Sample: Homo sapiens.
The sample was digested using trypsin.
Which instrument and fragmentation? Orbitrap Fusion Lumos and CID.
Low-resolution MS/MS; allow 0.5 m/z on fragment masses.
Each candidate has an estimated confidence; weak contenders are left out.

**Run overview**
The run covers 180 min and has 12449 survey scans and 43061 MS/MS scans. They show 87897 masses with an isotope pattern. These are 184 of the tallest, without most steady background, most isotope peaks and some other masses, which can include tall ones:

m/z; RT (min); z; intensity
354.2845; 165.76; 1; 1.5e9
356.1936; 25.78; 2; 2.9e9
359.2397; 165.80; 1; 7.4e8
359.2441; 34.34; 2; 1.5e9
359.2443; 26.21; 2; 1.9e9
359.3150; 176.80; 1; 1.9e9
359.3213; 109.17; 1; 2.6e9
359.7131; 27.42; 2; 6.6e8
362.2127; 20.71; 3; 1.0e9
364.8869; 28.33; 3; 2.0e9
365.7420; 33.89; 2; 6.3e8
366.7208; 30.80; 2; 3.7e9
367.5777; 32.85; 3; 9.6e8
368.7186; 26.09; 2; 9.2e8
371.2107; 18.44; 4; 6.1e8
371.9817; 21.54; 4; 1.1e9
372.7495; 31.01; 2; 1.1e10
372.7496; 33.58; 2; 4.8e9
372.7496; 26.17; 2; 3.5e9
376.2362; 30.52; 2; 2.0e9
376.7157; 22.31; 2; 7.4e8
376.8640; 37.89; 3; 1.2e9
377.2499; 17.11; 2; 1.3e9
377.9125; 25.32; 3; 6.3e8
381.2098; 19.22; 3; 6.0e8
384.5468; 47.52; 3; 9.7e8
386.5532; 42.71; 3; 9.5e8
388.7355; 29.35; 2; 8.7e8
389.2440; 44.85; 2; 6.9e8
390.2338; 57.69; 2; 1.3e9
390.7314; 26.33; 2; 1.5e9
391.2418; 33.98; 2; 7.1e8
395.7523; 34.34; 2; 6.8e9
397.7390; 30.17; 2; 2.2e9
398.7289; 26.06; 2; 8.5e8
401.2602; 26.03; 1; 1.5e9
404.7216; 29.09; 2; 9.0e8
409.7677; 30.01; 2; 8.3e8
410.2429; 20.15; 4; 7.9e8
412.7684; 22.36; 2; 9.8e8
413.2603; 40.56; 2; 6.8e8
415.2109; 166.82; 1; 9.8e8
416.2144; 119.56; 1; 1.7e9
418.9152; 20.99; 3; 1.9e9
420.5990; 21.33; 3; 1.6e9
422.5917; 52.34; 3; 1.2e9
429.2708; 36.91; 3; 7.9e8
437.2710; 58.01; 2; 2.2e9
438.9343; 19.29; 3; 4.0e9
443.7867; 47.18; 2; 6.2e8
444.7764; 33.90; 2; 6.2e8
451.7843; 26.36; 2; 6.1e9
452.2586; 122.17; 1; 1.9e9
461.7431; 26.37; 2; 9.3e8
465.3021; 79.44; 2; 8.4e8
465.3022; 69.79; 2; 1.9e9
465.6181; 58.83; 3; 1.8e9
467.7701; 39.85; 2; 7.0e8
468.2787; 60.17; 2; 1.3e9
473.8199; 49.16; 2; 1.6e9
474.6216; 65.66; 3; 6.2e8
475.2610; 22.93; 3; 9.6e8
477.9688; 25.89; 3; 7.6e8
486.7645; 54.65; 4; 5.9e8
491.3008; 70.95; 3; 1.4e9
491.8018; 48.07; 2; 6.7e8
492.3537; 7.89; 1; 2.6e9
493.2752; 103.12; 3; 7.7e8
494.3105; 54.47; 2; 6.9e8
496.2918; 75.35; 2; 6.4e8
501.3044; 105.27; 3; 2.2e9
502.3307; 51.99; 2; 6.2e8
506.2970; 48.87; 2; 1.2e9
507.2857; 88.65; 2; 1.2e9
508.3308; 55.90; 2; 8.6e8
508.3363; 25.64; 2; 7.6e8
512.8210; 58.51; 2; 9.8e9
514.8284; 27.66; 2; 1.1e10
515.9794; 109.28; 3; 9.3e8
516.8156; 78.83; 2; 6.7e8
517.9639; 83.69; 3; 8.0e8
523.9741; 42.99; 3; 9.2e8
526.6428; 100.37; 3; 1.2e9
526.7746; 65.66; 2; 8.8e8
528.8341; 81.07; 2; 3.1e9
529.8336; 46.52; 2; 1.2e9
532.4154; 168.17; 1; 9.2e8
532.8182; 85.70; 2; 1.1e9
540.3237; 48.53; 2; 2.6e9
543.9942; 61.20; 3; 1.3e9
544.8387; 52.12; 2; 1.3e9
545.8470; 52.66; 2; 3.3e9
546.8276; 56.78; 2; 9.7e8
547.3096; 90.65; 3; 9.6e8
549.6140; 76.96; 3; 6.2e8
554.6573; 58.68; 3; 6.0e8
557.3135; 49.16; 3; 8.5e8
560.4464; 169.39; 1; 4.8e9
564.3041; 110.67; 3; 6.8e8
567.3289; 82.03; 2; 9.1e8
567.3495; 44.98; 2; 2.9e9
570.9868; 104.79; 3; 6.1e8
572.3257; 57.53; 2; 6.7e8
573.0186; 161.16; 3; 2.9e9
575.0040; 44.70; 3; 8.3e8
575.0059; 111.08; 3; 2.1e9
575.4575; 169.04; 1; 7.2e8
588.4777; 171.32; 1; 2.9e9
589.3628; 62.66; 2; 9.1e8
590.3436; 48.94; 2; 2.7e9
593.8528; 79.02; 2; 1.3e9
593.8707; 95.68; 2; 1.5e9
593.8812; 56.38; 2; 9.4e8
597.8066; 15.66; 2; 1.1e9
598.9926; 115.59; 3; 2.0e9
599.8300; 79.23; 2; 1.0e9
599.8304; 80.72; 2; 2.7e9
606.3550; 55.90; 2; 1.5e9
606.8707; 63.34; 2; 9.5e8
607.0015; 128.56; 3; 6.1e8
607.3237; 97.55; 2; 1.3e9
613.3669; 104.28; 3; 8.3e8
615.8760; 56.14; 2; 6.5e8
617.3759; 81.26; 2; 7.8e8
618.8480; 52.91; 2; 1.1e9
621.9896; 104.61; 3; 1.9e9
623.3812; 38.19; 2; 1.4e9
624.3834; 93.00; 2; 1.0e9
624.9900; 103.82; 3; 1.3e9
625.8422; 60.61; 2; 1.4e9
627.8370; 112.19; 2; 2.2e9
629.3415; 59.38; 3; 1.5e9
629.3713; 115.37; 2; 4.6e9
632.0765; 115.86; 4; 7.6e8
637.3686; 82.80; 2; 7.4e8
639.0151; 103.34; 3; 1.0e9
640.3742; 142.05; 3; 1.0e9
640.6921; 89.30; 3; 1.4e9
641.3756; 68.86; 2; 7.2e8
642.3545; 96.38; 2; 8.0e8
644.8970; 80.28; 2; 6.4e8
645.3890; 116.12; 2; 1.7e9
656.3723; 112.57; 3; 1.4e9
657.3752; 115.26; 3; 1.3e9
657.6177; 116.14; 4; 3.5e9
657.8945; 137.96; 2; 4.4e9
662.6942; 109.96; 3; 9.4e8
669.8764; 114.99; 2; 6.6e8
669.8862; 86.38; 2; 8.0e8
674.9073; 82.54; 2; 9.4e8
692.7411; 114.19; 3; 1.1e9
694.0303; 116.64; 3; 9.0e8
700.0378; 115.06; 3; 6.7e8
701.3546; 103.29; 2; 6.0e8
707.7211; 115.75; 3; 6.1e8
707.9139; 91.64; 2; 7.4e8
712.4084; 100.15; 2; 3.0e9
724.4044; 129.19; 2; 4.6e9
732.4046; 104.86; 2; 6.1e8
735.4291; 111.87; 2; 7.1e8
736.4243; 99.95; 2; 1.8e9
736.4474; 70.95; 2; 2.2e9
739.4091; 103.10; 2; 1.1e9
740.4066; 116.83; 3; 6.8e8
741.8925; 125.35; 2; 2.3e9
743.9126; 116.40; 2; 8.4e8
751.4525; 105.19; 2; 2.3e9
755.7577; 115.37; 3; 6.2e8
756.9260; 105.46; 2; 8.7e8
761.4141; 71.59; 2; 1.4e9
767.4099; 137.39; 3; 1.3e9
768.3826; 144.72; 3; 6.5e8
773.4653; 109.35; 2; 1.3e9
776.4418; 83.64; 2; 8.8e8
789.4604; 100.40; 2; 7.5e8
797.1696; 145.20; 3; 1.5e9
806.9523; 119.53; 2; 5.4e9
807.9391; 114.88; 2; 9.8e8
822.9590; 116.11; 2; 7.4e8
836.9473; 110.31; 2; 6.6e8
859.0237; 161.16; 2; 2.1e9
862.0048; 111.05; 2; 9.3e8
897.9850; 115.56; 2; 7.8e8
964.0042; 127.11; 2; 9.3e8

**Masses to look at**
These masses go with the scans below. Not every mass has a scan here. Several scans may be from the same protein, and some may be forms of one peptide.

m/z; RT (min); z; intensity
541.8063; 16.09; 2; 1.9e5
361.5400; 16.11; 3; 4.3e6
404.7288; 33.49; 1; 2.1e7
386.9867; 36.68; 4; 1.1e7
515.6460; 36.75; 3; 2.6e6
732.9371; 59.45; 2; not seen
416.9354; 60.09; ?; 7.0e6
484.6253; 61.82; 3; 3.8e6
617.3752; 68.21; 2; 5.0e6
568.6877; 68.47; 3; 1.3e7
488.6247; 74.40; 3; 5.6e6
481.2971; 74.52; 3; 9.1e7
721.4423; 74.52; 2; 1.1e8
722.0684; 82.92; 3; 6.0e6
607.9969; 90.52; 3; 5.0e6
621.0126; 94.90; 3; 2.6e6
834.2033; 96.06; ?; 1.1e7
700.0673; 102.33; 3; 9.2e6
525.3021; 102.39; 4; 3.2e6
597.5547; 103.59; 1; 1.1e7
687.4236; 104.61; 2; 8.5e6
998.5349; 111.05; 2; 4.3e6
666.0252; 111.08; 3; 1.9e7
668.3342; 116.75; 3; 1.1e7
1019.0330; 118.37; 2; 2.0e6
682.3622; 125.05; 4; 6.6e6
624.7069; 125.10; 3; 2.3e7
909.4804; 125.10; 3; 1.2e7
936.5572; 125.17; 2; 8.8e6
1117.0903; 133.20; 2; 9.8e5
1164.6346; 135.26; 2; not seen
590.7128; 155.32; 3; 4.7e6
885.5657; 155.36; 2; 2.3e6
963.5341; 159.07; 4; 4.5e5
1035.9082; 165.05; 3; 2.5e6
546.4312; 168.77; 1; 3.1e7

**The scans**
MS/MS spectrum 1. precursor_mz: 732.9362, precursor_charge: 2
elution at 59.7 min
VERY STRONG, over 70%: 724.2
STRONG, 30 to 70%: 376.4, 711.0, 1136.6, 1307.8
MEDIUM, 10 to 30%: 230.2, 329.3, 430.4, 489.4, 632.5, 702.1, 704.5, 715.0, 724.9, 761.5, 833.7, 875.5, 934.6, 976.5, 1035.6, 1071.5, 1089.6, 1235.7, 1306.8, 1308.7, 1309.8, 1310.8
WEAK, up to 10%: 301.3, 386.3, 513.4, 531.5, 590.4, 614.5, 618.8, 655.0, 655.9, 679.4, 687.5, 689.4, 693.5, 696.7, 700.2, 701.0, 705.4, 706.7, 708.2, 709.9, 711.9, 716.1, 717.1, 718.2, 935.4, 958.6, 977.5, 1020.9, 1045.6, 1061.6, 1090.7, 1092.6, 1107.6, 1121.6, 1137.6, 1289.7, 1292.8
Possible peptides:
- [+229.1629]-VTTTENTIK[+229.1629] (prob. 99%)
Source protein: Very large A-kinase anchor protein (CRYBG3, Q68DQ2)
Marked peaks: y1 (376.4); y2 (489.4); y3 (590.4); y4 (704.5); y5 (833.7); y6 (934.6); y7 (1035.6); y8 (1136.6); b1 (329.3); b2 (430.4); b3 (531.5); b4 (632.5); b5 (761.5); b6 (875.5); b7 (976.5); b8 (1089.6); y4-NH3 (687.5); b3-H2O (513.4); b4-H2O (614.5); b7-H2O (958.6); b8-H2O (1071.5); a1 (301.3); a8 (1061.6); p-H2O^2+ (724.2); y4 isotope (705.4); y6 isotope (935.4); b7 isotope (977.5); b8 isotope (1090.7); y8 isotope (1137.6)

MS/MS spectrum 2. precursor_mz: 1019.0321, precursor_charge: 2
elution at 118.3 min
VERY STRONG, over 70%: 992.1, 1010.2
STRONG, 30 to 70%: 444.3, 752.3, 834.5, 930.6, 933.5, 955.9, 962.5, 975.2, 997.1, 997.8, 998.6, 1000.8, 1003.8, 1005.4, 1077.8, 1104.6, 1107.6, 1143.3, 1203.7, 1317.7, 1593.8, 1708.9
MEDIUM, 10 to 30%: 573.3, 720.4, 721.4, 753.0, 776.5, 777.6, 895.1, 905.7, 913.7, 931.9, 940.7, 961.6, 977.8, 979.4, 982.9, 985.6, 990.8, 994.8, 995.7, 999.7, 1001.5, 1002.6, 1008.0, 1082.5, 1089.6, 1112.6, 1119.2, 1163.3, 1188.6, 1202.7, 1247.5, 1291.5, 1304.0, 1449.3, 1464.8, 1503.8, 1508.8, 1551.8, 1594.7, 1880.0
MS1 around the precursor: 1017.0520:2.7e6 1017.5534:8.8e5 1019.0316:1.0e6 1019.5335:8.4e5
Possible peptides:
- [+229.1629]-VDEFNVSSPQFVGNLR (prob. 90%)
Source protein: Cyclin-H (CCNH, P51946)
Marked peaks: y8 (930.6); y10 (1104.6); y11 (1203.7); y12 (1317.7); y13 (1464.8); y14 (1593.8); y15 (1708.9); b2 (444.3); b3 (573.3); b4 (720.4); b5 (834.5); b6 (933.5); b8 (1107.6); b7-H2O (1002.6); b8-H2O (1089.6); p-H2O^2+ (1010.2); y14 isotope (1594.7)

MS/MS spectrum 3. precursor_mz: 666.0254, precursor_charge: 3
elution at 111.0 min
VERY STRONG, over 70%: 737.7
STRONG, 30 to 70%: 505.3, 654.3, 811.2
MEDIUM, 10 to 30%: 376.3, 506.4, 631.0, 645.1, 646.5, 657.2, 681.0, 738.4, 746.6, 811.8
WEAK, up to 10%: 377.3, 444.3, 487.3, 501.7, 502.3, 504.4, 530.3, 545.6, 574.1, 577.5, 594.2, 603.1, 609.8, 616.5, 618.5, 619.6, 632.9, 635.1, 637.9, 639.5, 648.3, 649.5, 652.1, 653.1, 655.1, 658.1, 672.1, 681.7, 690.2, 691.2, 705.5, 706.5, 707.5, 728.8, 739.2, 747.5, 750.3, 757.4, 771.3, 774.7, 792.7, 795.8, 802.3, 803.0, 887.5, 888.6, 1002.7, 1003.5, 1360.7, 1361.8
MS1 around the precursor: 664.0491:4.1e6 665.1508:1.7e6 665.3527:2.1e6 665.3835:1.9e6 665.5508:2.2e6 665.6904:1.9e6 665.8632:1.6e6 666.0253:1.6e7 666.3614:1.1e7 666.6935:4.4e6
Possible peptides:
- [+229.1629]-VNSPFLDSDSSLEK[+229.1629] (prob. 99%)
Source protein: Very large A-kinase anchor protein (CRYBG3, Q68DQ2)
Marked peaks: y1 (376.3); y2 (505.3); y3 (618.5); y4 (705.5); y5 (792.7); b3 (530.3); b6 (887.5); b7 (1002.7); b10^2+ (646.5); b13^2+ (811.2); b5-NH3 (757.4); b11-H2O^2+ (681.0); b12-H2O^2+ (737.7); b12^2+ or a5 (746.6); y1 isotope (377.3); y2 isotope (506.4); y3 isotope (619.6); b7 isotope (1003.5)

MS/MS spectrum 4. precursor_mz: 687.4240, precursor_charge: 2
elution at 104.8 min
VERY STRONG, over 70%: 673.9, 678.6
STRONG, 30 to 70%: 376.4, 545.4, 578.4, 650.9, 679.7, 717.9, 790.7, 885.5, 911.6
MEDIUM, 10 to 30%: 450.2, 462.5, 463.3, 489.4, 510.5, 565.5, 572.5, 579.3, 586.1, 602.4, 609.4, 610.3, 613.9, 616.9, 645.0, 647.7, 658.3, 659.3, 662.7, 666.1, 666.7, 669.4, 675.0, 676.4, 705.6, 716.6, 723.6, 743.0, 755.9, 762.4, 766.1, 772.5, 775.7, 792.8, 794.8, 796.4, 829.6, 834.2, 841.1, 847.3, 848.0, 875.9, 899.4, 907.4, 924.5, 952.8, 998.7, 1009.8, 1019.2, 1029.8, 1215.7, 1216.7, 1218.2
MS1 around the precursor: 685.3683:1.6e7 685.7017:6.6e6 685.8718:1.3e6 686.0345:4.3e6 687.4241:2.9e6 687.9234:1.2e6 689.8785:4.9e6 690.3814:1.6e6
Possible peptides:
- [+229.1629]-DAELNILK[+229.1629] (prob. 98%)
Source protein: Very large A-kinase anchor protein (CRYBG3, Q68DQ2)
Marked peaks: y1 (376.4); y2 (489.4); y3 (602.4); y4 (716.6); y5 (829.6); y7 (1029.8); b3 (545.4); b5 (772.5); b6 (885.5); b7 (998.7); p-H2O^2+ (678.6)

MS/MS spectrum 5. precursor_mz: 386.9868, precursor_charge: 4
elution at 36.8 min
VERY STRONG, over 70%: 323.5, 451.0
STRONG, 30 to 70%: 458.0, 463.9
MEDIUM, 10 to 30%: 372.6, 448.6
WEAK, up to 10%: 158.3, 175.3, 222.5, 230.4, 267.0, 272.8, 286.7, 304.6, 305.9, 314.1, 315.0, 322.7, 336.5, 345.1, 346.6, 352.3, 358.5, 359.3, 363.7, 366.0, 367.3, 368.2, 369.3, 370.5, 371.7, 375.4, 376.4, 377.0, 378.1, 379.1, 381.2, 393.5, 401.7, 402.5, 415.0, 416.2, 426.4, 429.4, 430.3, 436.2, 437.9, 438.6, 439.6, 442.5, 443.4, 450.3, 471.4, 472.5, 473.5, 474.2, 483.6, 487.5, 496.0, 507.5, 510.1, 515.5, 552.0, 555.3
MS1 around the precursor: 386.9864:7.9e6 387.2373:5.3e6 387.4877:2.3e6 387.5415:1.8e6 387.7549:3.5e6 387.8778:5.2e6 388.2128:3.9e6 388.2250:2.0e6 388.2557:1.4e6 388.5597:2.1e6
Possible peptides:
- [+229.1629]-GREVNDLK[+229.1629]R (prob. 99%)
Source protein: DNA topoisomerase 2-beta (TOP2B, Q02880)
Marked peaks: y3^2+ (323.5); b6^2+ (451.0); b8^3+ (458.0); y4-NH3^2+ (372.6)

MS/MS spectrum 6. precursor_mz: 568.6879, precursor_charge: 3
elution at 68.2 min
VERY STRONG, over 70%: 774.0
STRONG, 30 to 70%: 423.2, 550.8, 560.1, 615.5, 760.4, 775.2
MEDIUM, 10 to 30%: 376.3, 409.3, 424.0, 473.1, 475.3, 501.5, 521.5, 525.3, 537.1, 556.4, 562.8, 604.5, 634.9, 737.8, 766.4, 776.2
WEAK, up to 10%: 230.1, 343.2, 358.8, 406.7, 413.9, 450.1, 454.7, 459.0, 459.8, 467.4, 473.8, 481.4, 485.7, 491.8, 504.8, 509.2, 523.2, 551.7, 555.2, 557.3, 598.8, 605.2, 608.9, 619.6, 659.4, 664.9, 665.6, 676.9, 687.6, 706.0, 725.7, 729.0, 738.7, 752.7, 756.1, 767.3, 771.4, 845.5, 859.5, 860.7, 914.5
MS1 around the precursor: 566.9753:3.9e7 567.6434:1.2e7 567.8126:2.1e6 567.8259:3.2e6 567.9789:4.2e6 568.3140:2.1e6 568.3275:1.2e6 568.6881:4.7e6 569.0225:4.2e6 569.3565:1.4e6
Possible peptides:
- [+229.1629]-K[+229.1629]EEVGVEVK[+229.1629] (prob. 99%)
Source protein: F-box only protein 21 (FBXO21, O94952)
Marked peaks: y1 (376.3); y2 (475.3); y3 (604.5); y5 (760.4); y6 (859.5); b3 (845.5); b3^2+ (423.2); b4^2+ (473.1); b5^2+ (501.5); b6^2+ (550.8); b7^2+ (615.5); b8^2+ (664.9); p-H2O^3+ (562.8)

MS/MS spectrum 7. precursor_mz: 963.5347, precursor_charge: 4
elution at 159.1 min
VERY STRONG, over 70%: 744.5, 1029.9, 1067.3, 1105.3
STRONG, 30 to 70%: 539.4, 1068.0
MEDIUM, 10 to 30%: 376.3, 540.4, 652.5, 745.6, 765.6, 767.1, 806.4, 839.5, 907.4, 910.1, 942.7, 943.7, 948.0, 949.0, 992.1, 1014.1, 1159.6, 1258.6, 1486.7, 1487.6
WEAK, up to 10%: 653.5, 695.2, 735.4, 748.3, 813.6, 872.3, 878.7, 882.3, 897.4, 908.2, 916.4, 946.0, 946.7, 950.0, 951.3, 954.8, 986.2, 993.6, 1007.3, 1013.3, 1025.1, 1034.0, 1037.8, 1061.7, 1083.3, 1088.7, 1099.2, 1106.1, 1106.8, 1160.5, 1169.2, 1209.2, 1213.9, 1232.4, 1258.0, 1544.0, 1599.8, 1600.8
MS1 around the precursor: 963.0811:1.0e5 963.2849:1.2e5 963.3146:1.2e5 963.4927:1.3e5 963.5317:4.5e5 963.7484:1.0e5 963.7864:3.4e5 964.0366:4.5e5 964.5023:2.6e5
Possible peptides:
- [+229.1629]-K[+229.1629]AEEGGEGATVPSAAATTTEVVTEVELLLYK[+229.1629] (prob. 99%)
Source protein: Zinc finger protein 574 (ZNF574, Q6ZN55)
Marked peaks: y1 (376.3); y2 (539.4); y3 (652.5); y4 (765.6); y5 (878.7); y7 (1106.8); y21^2+ (1232.4); b10^2+ (695.2); b11^2+ (744.5); b14^2+ (872.3); b15^2+ (907.4); b17^2+ (993.6); b22^2+ (1258.6); b26^2+ (1487.6); b27^2+ (1544.0); b28^2+ (1600.8); y7-H2O (1088.7); y2 isotope (540.4); y3 isotope (653.5)

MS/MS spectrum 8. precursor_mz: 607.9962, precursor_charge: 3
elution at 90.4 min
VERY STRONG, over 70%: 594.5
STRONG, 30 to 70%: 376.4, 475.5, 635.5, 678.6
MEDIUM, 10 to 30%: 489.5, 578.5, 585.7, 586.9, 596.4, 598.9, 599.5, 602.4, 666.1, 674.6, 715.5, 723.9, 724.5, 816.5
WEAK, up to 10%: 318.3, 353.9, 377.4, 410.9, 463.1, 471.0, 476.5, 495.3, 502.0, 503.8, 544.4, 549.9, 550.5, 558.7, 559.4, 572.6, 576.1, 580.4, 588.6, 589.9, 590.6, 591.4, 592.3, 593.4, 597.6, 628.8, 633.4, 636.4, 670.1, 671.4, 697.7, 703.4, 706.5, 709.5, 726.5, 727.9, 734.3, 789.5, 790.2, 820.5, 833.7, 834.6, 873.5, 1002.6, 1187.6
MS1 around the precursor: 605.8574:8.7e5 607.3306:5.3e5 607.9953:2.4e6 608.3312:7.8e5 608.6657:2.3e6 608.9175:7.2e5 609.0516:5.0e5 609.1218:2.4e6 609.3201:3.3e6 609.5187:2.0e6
Possible peptides:
- [+229.1629]-DLTSGLGENAC[+57.0215]VK[+229.1629] (prob. 99%)
Source protein: E3 ubiquitin-protein ligase UBR3 (UBR3, Q6ZT12)
Marked peaks: y1 (376.4); y3 (635.5); y3^2+ (318.3); y4 (706.5); y4^2+ (353.9); y5 (820.5); y5^2+ (410.9); y7^2+ (503.8); b3 (559.4); b5 (703.4); b6 (816.5); b7 (873.5); b8 (1002.6); b8^2+ (502.0); b10 (1187.6); b10^2+ (594.5); b11^2+ (674.6); b12^2+ (723.9); b9-H2O^2+ (549.9); y2 or y6^2+ (475.5); p-H2O^3+ (602.4); y1 isotope (377.4); y3 isotope (636.4)

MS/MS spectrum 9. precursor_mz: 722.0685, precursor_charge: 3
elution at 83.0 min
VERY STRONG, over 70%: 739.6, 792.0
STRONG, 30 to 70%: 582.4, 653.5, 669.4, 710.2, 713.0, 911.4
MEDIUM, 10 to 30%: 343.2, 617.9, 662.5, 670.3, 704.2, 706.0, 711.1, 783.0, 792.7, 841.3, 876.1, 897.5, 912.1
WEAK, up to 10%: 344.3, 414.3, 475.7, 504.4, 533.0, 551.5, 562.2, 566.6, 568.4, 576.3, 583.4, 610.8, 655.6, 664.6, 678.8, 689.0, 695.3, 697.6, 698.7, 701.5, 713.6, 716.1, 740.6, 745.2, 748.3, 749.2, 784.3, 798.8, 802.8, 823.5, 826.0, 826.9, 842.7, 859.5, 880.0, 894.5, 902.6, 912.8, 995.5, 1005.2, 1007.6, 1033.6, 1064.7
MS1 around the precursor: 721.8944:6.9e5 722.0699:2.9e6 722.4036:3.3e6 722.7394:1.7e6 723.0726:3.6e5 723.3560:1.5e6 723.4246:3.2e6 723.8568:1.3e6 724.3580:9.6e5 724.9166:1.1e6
Possible peptides:
- [+229.1629]-APVASPAALGSTATASPAAPAR (prob. 99%)
Source protein: Zinc finger protein 574 (ZNF574, Q6ZN55)
Marked peaks: y3 (343.2); y4 (414.3); y6 (582.4); y7 (669.4); y9 (841.3); b4 (568.4); b5 (655.6); b7 (823.5); b9 (1007.6); b10 (1064.7); b10^2+ (533.0); b11^2+ (576.3); b14^2+ (713.0); b16^2+ (792.0); b18^2+ (876.1); b19^2+ (911.4); b12-H2O^2+ (617.9); b13-H2O^2+ (653.5); b14-H2O^2+ (704.2); b15-H2O^2+ (739.6); b16-H2O^2+ (783.0); b13^2+ or y15-H2O^2+ (662.5); p-H2O^3+ (716.1); y6 isotope (583.4); y7 isotope (670.3)

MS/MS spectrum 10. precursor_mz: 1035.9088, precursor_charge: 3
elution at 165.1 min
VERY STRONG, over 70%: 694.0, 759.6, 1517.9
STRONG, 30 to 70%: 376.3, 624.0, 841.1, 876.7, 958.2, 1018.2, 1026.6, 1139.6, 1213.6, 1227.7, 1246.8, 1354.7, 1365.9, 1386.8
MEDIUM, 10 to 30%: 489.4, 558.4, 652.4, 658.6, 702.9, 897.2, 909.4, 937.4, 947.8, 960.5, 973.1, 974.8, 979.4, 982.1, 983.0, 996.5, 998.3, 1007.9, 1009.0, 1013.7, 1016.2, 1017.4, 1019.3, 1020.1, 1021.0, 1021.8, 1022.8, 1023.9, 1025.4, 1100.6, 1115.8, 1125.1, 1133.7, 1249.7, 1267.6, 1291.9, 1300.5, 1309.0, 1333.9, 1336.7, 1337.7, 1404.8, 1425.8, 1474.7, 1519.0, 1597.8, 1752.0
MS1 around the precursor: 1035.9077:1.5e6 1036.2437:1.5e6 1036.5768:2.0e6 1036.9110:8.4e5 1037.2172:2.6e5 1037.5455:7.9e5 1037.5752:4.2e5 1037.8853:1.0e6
Possible peptides:
- [+229.1629]-TVLASVFSVLSAIYASQTEQEYLK[+229.1629] (prob. 99%)
Source protein: Protein SAAL1 (SAAL1, Q96ER3)
Marked peaks: y1 (376.3); y2 (489.4); y3 (652.4); y5 (909.4); y7 (1139.6); y8 (1267.6); y9 (1354.7); y10 (1425.8); b9 (1133.7); b10^2+ (624.0); b11 (1333.9); b12 (1404.8); b12^2+ (702.9); b13 (1517.9); b13^2+ (759.6); b14^2+ (841.1); b15 (1752.0); b15^2+ (876.7); b21^2+ (1227.7); b23^2+ (1365.9); y8-H2O (1249.7); y9-H2O (1336.7); b12-H2O (1386.8); b12-H2O^2+ (694.0); y20^2+ or b10 (1246.8); b13 isotope (1519.0)

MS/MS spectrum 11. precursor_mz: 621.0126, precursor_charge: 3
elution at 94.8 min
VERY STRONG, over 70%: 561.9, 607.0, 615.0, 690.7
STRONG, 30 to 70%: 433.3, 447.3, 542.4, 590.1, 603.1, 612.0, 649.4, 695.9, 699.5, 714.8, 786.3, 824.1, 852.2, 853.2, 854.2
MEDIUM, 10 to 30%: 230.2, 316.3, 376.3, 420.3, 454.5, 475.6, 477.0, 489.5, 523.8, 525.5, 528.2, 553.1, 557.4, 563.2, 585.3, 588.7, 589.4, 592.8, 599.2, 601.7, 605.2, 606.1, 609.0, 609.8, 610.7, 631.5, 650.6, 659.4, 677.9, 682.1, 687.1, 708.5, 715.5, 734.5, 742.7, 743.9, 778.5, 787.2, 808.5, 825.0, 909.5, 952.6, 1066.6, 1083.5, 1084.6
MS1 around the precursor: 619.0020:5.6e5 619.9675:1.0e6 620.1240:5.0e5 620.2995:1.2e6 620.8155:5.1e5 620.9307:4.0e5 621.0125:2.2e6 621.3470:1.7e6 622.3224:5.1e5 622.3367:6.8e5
Possible peptides:
- [+229.1629]-RPLNELMESEGK[+229.1629] (prob. 99%)
Source protein: Little elongation complex subunit 1 (ICE1, Q9Y2F5)
Marked peaks: y1 (376.3); y2 (433.3); y4 (649.4); y5 (778.5); y6 (909.5); b5^2+ (420.3); b6 (952.6); b6^2+ (477.0); b7 (1083.5); b7^2+ (542.4); b8^2+ (607.0); b10^2+ (714.8); y4-H2O (631.5); b11-H2O^2+ (734.5); p-H2O^3+ (615.0); b7 isotope (1084.6)

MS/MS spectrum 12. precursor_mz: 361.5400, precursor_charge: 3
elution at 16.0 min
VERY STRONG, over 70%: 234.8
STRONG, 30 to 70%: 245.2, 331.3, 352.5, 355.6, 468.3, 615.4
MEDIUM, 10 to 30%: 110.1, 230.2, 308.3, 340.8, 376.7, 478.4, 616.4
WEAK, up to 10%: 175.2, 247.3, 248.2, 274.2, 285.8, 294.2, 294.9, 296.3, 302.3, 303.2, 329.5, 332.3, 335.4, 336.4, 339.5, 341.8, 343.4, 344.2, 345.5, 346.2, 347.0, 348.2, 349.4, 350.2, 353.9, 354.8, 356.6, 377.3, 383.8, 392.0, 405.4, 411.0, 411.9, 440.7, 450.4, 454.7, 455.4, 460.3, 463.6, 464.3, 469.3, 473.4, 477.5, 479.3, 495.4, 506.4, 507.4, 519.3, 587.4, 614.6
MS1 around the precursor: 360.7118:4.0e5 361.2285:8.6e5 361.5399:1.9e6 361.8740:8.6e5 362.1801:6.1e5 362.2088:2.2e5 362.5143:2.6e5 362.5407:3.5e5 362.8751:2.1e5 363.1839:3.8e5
Possible peptides:
- [+229.1629]-TFHHGVR (prob. 99%)
Source protein: Nucleoporin Nup37 (NUP37, Q8NFH4)
Marked peaks: y1 (175.2); y2 (274.2); y4 (468.3); y4^2+ (234.8); b2 (478.4); b3 (615.4); b3^2+ (308.3); a2 (450.4); a3 (587.4); y3 or b1 (331.3); y6^2+ or b4^2+ (376.7); p-H2O^3+ (355.6); imm. H (110.1); y4 isotope (469.3); b2 isotope (479.3); b3 isotope (616.4)

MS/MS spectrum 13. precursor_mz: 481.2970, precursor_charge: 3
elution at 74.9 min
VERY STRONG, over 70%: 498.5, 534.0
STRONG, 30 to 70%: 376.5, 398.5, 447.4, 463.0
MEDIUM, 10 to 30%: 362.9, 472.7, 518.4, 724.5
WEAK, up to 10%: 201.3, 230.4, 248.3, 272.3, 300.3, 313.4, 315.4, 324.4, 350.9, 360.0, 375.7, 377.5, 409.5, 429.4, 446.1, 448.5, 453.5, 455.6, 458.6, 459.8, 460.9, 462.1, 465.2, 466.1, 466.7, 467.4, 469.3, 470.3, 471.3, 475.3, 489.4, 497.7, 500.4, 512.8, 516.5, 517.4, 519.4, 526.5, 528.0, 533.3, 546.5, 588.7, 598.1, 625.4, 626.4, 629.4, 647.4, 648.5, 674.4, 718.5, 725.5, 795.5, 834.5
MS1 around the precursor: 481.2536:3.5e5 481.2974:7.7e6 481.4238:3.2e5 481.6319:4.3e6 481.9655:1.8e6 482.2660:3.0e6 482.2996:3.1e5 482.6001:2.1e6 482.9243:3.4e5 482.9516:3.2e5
Possible peptides:
- [+229.1629]-APQVVAEAAK[+229.1629] (prob. 99%)
Source protein: H/ACA ribonucleoprotein complex subunit DKC1 (DKC1, O60832)
Marked peaks: y1 (376.5); y2 (447.4); y3 (518.4); y4 (647.4); y5 (718.5); y5^2+ (360.0); b4 (625.4); b5 (724.5); b5^2+ (362.9); b6 (795.5); b6^2+ (398.5); b7^2+ (463.0); b8^2+ (498.5); b9^2+ (534.0); y2-H2O (429.4); y3-H2O (500.4); y1 isotope (377.5); y2 isotope (448.5); y3 isotope (519.4); b4 isotope (626.4); y4 isotope (648.5); b5 isotope (725.5)

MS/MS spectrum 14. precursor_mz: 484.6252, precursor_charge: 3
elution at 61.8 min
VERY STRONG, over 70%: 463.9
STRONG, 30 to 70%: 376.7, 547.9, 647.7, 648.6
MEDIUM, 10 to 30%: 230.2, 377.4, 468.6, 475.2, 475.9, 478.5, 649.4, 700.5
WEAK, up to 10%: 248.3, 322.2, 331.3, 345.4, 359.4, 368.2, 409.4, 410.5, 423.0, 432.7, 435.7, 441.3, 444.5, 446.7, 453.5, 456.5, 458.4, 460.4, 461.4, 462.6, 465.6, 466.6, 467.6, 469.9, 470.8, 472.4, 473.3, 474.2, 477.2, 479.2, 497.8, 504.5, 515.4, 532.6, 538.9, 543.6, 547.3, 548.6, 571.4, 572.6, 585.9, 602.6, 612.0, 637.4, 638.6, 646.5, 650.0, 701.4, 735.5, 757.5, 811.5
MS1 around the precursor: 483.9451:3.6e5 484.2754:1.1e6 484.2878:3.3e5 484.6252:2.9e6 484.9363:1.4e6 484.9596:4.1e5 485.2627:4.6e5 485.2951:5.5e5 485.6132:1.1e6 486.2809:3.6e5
Possible peptides:
- [+229.1629]-EVIEGYRK[+229.1629] (prob. 99%)
Source protein: Transforming acidic coiled-coil-containing protein 3 (TACC3, Q9Y6A5)
Marked peaks: y4^2+ (376.7); b2 (458.4); b3 (571.4); b4 (700.5); b5 (757.5); b7^2+ (538.9); b3 isotope (572.6); b4 isotope (701.4)

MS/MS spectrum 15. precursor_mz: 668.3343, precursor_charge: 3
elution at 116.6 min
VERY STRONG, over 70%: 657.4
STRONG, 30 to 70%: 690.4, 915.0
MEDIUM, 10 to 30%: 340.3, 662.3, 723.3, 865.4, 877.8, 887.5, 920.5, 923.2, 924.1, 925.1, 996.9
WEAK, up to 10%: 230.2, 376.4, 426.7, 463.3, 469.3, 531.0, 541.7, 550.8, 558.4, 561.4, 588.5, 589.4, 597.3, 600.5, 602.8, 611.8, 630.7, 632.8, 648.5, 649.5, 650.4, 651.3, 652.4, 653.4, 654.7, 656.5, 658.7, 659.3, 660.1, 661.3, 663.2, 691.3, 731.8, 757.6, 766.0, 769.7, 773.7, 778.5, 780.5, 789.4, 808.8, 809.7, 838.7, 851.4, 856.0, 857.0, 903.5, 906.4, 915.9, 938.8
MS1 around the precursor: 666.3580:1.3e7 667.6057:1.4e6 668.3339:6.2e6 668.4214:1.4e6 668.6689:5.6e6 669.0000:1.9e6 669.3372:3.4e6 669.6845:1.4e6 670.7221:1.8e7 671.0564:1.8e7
Possible peptides:
- [+229.1629]-SMLEVNYPMENGIVR + a sodium ion in place of a proton (+21.982 Da) (site open) (prob. 90%)
Source protein: Actin-related protein 2 (ACTR2, P61160)
Marked peaks: y5 (558.4); y8^2+ (469.3); y9^2+ (550.8); y11^2+ (657.4); y13^2+ (778.5); b3 (561.4); b4 (690.4); b5 (789.4); b6 (903.5); b10^2+ (723.3); b11^2+ (780.5); b12^2+ (808.8); b13^2+ (865.4); b14^2+ (915.0); y9-H2O^2+ (541.7)

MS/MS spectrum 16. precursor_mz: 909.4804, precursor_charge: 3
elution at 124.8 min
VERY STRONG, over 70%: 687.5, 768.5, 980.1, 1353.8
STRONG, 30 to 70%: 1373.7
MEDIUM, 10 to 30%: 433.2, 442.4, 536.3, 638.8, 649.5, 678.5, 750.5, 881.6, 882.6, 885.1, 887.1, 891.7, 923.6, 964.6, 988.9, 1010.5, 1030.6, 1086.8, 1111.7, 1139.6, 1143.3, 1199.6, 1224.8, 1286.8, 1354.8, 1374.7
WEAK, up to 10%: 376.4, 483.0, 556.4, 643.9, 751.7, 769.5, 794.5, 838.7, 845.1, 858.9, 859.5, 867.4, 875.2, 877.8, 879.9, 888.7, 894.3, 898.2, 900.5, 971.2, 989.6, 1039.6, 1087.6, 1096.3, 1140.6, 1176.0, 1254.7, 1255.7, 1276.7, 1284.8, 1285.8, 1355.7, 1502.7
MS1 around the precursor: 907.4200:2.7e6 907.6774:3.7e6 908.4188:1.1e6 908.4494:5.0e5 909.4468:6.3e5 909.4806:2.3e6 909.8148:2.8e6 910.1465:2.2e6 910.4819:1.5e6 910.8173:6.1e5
Possible peptides:
- [+229.1629]-VLPNDPVFLEPHEEMTLC[+57.0215]K[+229.1629] (prob. 99%)
Source protein: Cyclin-H (CCNH, P51946)
Marked peaks: y1 (376.4); y2 (536.3); y3 (649.5); y4 (750.5); y5 (881.6); y6 (1010.5); y7 (1139.6); y8 (1276.7); y8^2+ (638.8); y9 (1373.7); y9^2+ (687.5); y10 (1502.7); y14^2+ (980.1); y17^2+ (1143.3); y18^2+ (1199.6); b2 (442.4); b5 (768.5); b6^2+ (433.2); b7 (964.6); b8 (1111.7); b8^2+ (556.4); b9 (1224.8); b10 (1353.8); b12^2+ (794.5); b13^2+ (858.9); b14^2+ (923.6); b15^2+ (988.9); b16^2+ (1039.6); b17^2+ (1096.3); y9-H2O^2+ (678.5); y14-H2O^2+ (971.2); b16-H2O^2+ (1030.6); b5 isotope (769.5); y5 isotope (882.6); y7 isotope (1140.6); b10 isotope (1354.8); y9 isotope (1374.7)

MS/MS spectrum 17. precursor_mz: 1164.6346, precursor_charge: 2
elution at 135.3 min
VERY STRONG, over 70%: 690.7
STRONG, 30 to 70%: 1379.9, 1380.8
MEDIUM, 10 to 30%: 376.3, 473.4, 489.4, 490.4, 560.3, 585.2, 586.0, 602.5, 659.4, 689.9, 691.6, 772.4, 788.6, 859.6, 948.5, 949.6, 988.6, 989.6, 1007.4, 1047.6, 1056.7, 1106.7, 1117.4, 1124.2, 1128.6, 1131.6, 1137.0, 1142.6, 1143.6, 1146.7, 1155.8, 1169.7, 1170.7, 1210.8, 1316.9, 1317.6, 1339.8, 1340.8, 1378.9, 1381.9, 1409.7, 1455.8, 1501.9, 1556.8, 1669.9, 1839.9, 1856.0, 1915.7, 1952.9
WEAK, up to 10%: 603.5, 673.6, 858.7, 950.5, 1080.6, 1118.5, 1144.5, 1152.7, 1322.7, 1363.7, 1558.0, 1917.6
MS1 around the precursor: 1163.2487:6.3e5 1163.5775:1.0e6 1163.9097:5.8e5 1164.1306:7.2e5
Possible peptides: none found

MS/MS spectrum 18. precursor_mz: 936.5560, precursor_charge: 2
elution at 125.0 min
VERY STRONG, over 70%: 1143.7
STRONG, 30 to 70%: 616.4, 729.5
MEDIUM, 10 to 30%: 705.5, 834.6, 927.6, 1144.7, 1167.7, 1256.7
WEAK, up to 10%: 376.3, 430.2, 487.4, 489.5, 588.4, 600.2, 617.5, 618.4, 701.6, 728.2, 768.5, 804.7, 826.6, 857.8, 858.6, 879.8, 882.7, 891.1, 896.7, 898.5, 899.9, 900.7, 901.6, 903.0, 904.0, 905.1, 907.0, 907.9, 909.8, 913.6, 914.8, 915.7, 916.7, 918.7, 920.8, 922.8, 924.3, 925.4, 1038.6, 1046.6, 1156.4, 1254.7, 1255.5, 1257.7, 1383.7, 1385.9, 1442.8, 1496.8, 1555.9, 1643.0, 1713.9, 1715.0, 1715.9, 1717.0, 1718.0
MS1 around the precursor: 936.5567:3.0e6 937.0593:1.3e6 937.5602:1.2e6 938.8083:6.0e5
Possible peptides:
- [+229.1629]-SLGEIPIVESEIK[+229.1629] (prob. 99%)
Source protein: Coatomer subunit beta (COPB1, P53618)
Marked peaks: y1 (376.3); y2 (489.5); y3 (618.4); y4 (705.5); y5 (834.6); y7 (1046.6); y8 (1143.7); y9 (1256.7); y10 (1385.9); y11 (1442.8); y12 (1555.9); b2 (430.2); b3 (487.4); b4 (616.4); b5 (729.5); b6 (826.6); b8 (1038.6); b9 (1167.7); b10 (1254.7); b11 (1383.7); b12 (1496.8); a4 (588.4); a5 (701.6); p-H2O^2+ (927.6); b4 isotope (617.5); y8 isotope (1144.7); y9 isotope (1257.7)

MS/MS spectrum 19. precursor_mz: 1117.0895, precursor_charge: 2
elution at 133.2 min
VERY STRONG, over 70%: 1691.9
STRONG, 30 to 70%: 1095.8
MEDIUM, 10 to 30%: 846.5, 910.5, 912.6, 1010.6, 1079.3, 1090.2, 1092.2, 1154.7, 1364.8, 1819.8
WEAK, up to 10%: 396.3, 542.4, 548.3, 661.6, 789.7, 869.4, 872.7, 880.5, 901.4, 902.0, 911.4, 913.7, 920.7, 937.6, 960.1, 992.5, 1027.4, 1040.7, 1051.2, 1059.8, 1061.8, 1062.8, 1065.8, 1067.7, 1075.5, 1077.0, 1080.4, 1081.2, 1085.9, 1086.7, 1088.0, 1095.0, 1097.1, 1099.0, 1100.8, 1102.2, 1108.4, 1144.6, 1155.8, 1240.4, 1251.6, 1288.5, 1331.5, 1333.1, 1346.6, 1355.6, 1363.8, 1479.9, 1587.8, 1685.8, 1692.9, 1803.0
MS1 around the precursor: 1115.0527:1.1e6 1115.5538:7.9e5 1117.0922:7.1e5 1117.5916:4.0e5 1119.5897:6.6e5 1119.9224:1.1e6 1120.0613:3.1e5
Possible peptides:
- NVTVQPDDPISFMQLTAK[+229.1629] (prob. 99%)
Source protein: Coatomer subunit beta (COPB1, P53618)
Marked peaks: y3 (548.3); y4 (661.6); y5 (789.7); y6 (920.7); y7 (1067.7); y8 (1154.7); y10 (1364.8); y11 (1479.9); y13 (1691.9); y13^2+ (846.5); y14 (1819.8); y14^2+ (910.5); y15^2+ (960.1); y16^2+ (1010.6); b5 (542.4); b8 (869.4); b15 (1685.8); y14-NH3 (1803.0); b4-H2O (396.3); y8 isotope (1155.8); y13 isotope (1692.9)

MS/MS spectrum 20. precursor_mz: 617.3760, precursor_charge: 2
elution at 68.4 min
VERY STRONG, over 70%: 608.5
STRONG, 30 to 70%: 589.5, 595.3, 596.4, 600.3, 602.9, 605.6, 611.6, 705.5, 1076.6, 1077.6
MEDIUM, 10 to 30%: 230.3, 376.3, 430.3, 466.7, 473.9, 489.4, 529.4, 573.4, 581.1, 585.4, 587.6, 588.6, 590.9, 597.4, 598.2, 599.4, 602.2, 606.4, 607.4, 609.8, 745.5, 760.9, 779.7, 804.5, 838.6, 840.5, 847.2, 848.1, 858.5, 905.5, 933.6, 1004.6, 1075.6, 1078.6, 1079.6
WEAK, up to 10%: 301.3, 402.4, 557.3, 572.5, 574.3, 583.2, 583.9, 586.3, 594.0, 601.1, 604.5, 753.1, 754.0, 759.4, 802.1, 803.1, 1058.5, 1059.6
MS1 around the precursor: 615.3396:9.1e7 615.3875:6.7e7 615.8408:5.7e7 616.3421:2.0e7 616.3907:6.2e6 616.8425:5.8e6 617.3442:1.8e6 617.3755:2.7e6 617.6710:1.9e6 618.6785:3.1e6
Possible peptides:
- [+229.1629]-AEVSELK[+229.1629] (prob. 50%)
- something else (prob. 50%)
Source protein: Isoform 2 of Tropomyosin alpha-4 chain (TPM4, P67936-2) (or a close relative), if the peptide is right
Marked peaks: y1 (376.3); y2 (489.4); y4 (705.5); y5 (804.5); y6 (933.6); b1 (301.3); b2 (430.3); b3 (529.4); b5 (745.5); b6 (858.5); b6-H2O (840.5); a2 (402.4); p-H2O^2+ (608.5)

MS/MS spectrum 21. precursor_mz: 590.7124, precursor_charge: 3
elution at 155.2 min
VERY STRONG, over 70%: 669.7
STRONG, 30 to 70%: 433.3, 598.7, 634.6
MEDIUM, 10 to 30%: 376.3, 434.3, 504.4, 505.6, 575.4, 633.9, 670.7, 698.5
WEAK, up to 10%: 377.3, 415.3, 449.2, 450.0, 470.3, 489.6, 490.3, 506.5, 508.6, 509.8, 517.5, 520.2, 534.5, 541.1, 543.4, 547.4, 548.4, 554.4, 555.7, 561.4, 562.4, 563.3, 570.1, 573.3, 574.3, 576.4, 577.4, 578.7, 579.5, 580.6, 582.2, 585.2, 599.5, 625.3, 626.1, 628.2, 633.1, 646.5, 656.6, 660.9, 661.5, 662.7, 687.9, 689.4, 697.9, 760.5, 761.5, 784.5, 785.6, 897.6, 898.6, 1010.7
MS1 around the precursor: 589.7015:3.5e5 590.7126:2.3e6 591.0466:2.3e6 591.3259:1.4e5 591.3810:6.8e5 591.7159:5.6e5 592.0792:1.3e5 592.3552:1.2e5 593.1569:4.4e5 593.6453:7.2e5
Possible peptides:
- [+229.1629]-SIILQLLNAAAGK[+229.1629] (prob. 99%)
Source protein: Mitogen-activated protein kinase kinase kinase 4 (MAP3K4, Q9Y6R4)
Marked peaks: y1 (376.3); y2 (433.3); y3 (504.4); y4 (575.4); y5 (646.5); y6 (760.5); b4 (656.6); b5 (784.5); b6 (897.6); b7 (1010.7); b8^2+ (563.3); b9^2+ (598.7); b10^2+ (633.9); b11^2+ (669.7); y2-H2O (415.3); y1 isotope (377.3); y2 isotope (434.3); y4 isotope (576.4); y6 isotope (761.5); b5 isotope (785.6); b6 isotope (898.6)

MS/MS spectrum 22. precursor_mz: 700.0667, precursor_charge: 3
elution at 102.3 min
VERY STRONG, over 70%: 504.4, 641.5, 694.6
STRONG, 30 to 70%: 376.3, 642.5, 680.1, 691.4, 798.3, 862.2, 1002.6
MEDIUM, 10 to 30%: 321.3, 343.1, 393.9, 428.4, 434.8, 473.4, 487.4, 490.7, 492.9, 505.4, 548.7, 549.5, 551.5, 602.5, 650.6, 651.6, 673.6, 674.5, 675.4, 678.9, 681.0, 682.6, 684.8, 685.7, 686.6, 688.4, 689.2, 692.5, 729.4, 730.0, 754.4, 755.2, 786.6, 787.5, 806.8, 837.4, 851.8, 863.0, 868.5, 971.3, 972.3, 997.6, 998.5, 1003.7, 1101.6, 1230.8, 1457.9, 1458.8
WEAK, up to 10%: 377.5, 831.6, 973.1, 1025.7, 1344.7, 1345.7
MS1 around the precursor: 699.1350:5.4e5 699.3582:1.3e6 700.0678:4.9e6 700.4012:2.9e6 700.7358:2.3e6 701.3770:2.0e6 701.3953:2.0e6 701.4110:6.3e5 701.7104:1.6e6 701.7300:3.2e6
Possible peptides:
- [+229.1629]-TGTIALSEVENIHQK[+229.1629] (prob. 99%)
Source protein: Very large A-kinase anchor protein (CRYBG3, Q68DQ2)
Marked peaks: y1 (376.3); y2 (504.4); y3 (641.5); y3^2+ (321.3); y4 (754.4); y5 (868.5); y5^2+ (434.8); y6 (997.6); y7^2+ (548.7); b4 (602.5); b6 (786.6); b8 (1002.6); b9 (1101.6); b9^2+ (551.5); b10 (1230.8); b11 (1344.7); b12 (1457.9); b12^2+ (729.4); b13^2+ (798.3); b14^2+ (862.2); y2-NH3 (487.4); b7-H2O^2+ (428.4); b8-H2O^2+ (492.9); y2 isotope (505.4); y3 isotope (642.5); b6 isotope (787.5); b8 isotope (1003.7); b11 isotope (1345.7)

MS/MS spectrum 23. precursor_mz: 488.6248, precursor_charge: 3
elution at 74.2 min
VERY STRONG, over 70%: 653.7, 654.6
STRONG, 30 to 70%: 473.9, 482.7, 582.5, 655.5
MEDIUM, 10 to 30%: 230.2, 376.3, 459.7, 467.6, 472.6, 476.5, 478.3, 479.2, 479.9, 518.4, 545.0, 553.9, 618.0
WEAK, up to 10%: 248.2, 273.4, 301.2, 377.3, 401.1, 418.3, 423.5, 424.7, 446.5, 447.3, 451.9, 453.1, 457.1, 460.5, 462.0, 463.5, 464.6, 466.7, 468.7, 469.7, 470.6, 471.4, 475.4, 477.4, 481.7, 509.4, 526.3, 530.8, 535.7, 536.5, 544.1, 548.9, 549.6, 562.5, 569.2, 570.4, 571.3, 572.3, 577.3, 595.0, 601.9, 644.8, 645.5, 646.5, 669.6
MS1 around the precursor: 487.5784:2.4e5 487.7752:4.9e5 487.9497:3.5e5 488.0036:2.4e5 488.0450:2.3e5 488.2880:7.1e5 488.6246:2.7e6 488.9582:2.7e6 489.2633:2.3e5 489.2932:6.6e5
Possible peptides:
- [+229.1629]-APQVVAEAAK[+229.1629] and a sodium ion in place of a proton (+21.982 Da), position not fixed by the fragments (prob. 40%)
- something else (prob. 60%)
Source protein: H/ACA ribonucleoprotein complex subunit DKC1 (DKC1, O60832), if the peptide is right
Marked peaks: y1 (376.3); y3 (518.4); y9^2+ (582.5); b1 (301.2); b3 (526.3); b7^2+ (473.9); b9^2+ (545.0); p-H2O^3+ (482.7); y1 isotope (377.3)

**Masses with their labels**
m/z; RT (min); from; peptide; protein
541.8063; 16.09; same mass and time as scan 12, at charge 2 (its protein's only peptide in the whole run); [+229.1629]-TFHHGVR; NUP37 (rests on one peptide)
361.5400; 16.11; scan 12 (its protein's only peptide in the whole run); [+229.1629]-TFHHGVR; NUP37 (rests on one peptide)
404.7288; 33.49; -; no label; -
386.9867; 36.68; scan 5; [+229.1629]-GREVNDLK[+229.1629]R; TOP2B
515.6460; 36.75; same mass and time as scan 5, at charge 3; [+229.1629]-GREVNDLK[+229.1629]R; TOP2B
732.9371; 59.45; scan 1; [+229.1629]-VTTTENTIK[+229.1629]; CRYBG3
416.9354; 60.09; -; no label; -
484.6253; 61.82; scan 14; [+229.1629]-EVIEGYRK[+229.1629]; TACC3
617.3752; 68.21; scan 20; [+229.1629]-AEVSELK[+229.1629] (uncertain); TPM4 (or a close relative), if the peptide is right
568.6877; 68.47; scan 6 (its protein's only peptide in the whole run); [+229.1629]-K[+229.1629]EEVGVEVK[+229.1629]; FBXO21 (rests on one peptide)
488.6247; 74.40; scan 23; [+229.1629]-APQVVAEAAK[+229.1629] + a sodium ion in place of a proton (+21.982 Da) (site open) (only a guess); DKC1, if the peptide is right
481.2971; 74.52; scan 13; [+229.1629]-APQVVAEAAK[+229.1629]; DKC1
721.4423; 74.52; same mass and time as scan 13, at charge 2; [+229.1629]-APQVVAEAAK[+229.1629]; DKC1
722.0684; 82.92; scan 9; [+229.1629]-APVASPAALGSTATASPAAPAR; ZNF574
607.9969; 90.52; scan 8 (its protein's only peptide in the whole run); [+229.1629]-DLTSGLGENAC[+57.0215]VK[+229.1629]; UBR3 (rests on one peptide)
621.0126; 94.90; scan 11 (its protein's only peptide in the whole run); [+229.1629]-RPLNELMESEGK[+229.1629]; ICE1 (rests on one peptide)
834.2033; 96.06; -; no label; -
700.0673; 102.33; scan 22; [+229.1629]-TGTIALSEVENIHQK[+229.1629]; CRYBG3
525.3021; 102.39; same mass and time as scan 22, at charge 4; [+229.1629]-TGTIALSEVENIHQK[+229.1629]; CRYBG3
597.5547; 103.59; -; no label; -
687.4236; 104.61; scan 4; [+229.1629]-DAELNILK[+229.1629]; CRYBG3
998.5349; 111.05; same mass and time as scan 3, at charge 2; [+229.1629]-VNSPFLDSDSSLEK[+229.1629]; CRYBG3
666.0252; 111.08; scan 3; [+229.1629]-VNSPFLDSDSSLEK[+229.1629]; CRYBG3
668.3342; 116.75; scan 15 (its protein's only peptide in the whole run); [+229.1629]-SMLEVNYPMENGIVR + a sodium ion in place of a proton (+21.982 Da) (site open); ACTR2 (rests on one peptide)
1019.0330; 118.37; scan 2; [+229.1629]-VDEFNVSSPQFVGNLR; CCNH
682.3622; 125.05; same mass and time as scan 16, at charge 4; [+229.1629]-VLPNDPVFLEPHEEMTLC[+57.0215]K[+229.1629]; CCNH
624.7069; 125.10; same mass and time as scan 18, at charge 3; [+229.1629]-SLGEIPIVESEIK[+229.1629]; COPB1
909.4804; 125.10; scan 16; [+229.1629]-VLPNDPVFLEPHEEMTLC[+57.0215]K[+229.1629]; CCNH
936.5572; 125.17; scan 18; [+229.1629]-SLGEIPIVESEIK[+229.1629]; COPB1
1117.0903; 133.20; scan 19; NVTVQPDDPISFMQLTAK[+229.1629]; COPB1
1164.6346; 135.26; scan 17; no label; -
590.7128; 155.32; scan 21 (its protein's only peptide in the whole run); [+229.1629]-SIILQLLNAAAGK[+229.1629]; MAP3K4 (rests on one peptide)
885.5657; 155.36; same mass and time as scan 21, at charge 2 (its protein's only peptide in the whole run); [+229.1629]-SIILQLLNAAAGK[+229.1629]; MAP3K4 (rests on one peptide)
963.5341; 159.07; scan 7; [+229.1629]-K[+229.1629]AEEGGEGATVPSAAATTTEVVTEVELLLYK[+229.1629]; ZNF574
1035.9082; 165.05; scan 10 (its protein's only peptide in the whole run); [+229.1629]-TVLASVFSVLSAIYASQTEQEYLK[+229.1629]; SAAL1 (rests on one peptide)
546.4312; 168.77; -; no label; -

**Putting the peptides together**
- Scans 1, 3, 4 and 22: 4 peptides of Very large A-kinase anchor protein (CRYBG3, Q68DQ2). These scans cover residues 401-409, 1005-1018, 1553-1560 and 1682-1696 of its 2970 residues.
- Scans 2 and 16: 2 peptides of Cyclin-H (CCNH, P51946). These scans cover residues 40-58 and 115-130 of its 323 residues.
- Scans 7 and 9: 2 peptides of Zinc finger protein 574 (ZNF574, Q6ZN55). These scans cover residues 185-215 and 713-734 of its 896 residues.
- Scans 18 and 19: 2 peptides of Coatomer subunit beta (COPB1, P53618). These scans cover residues 482-494 and 662-679 of its 953 residues.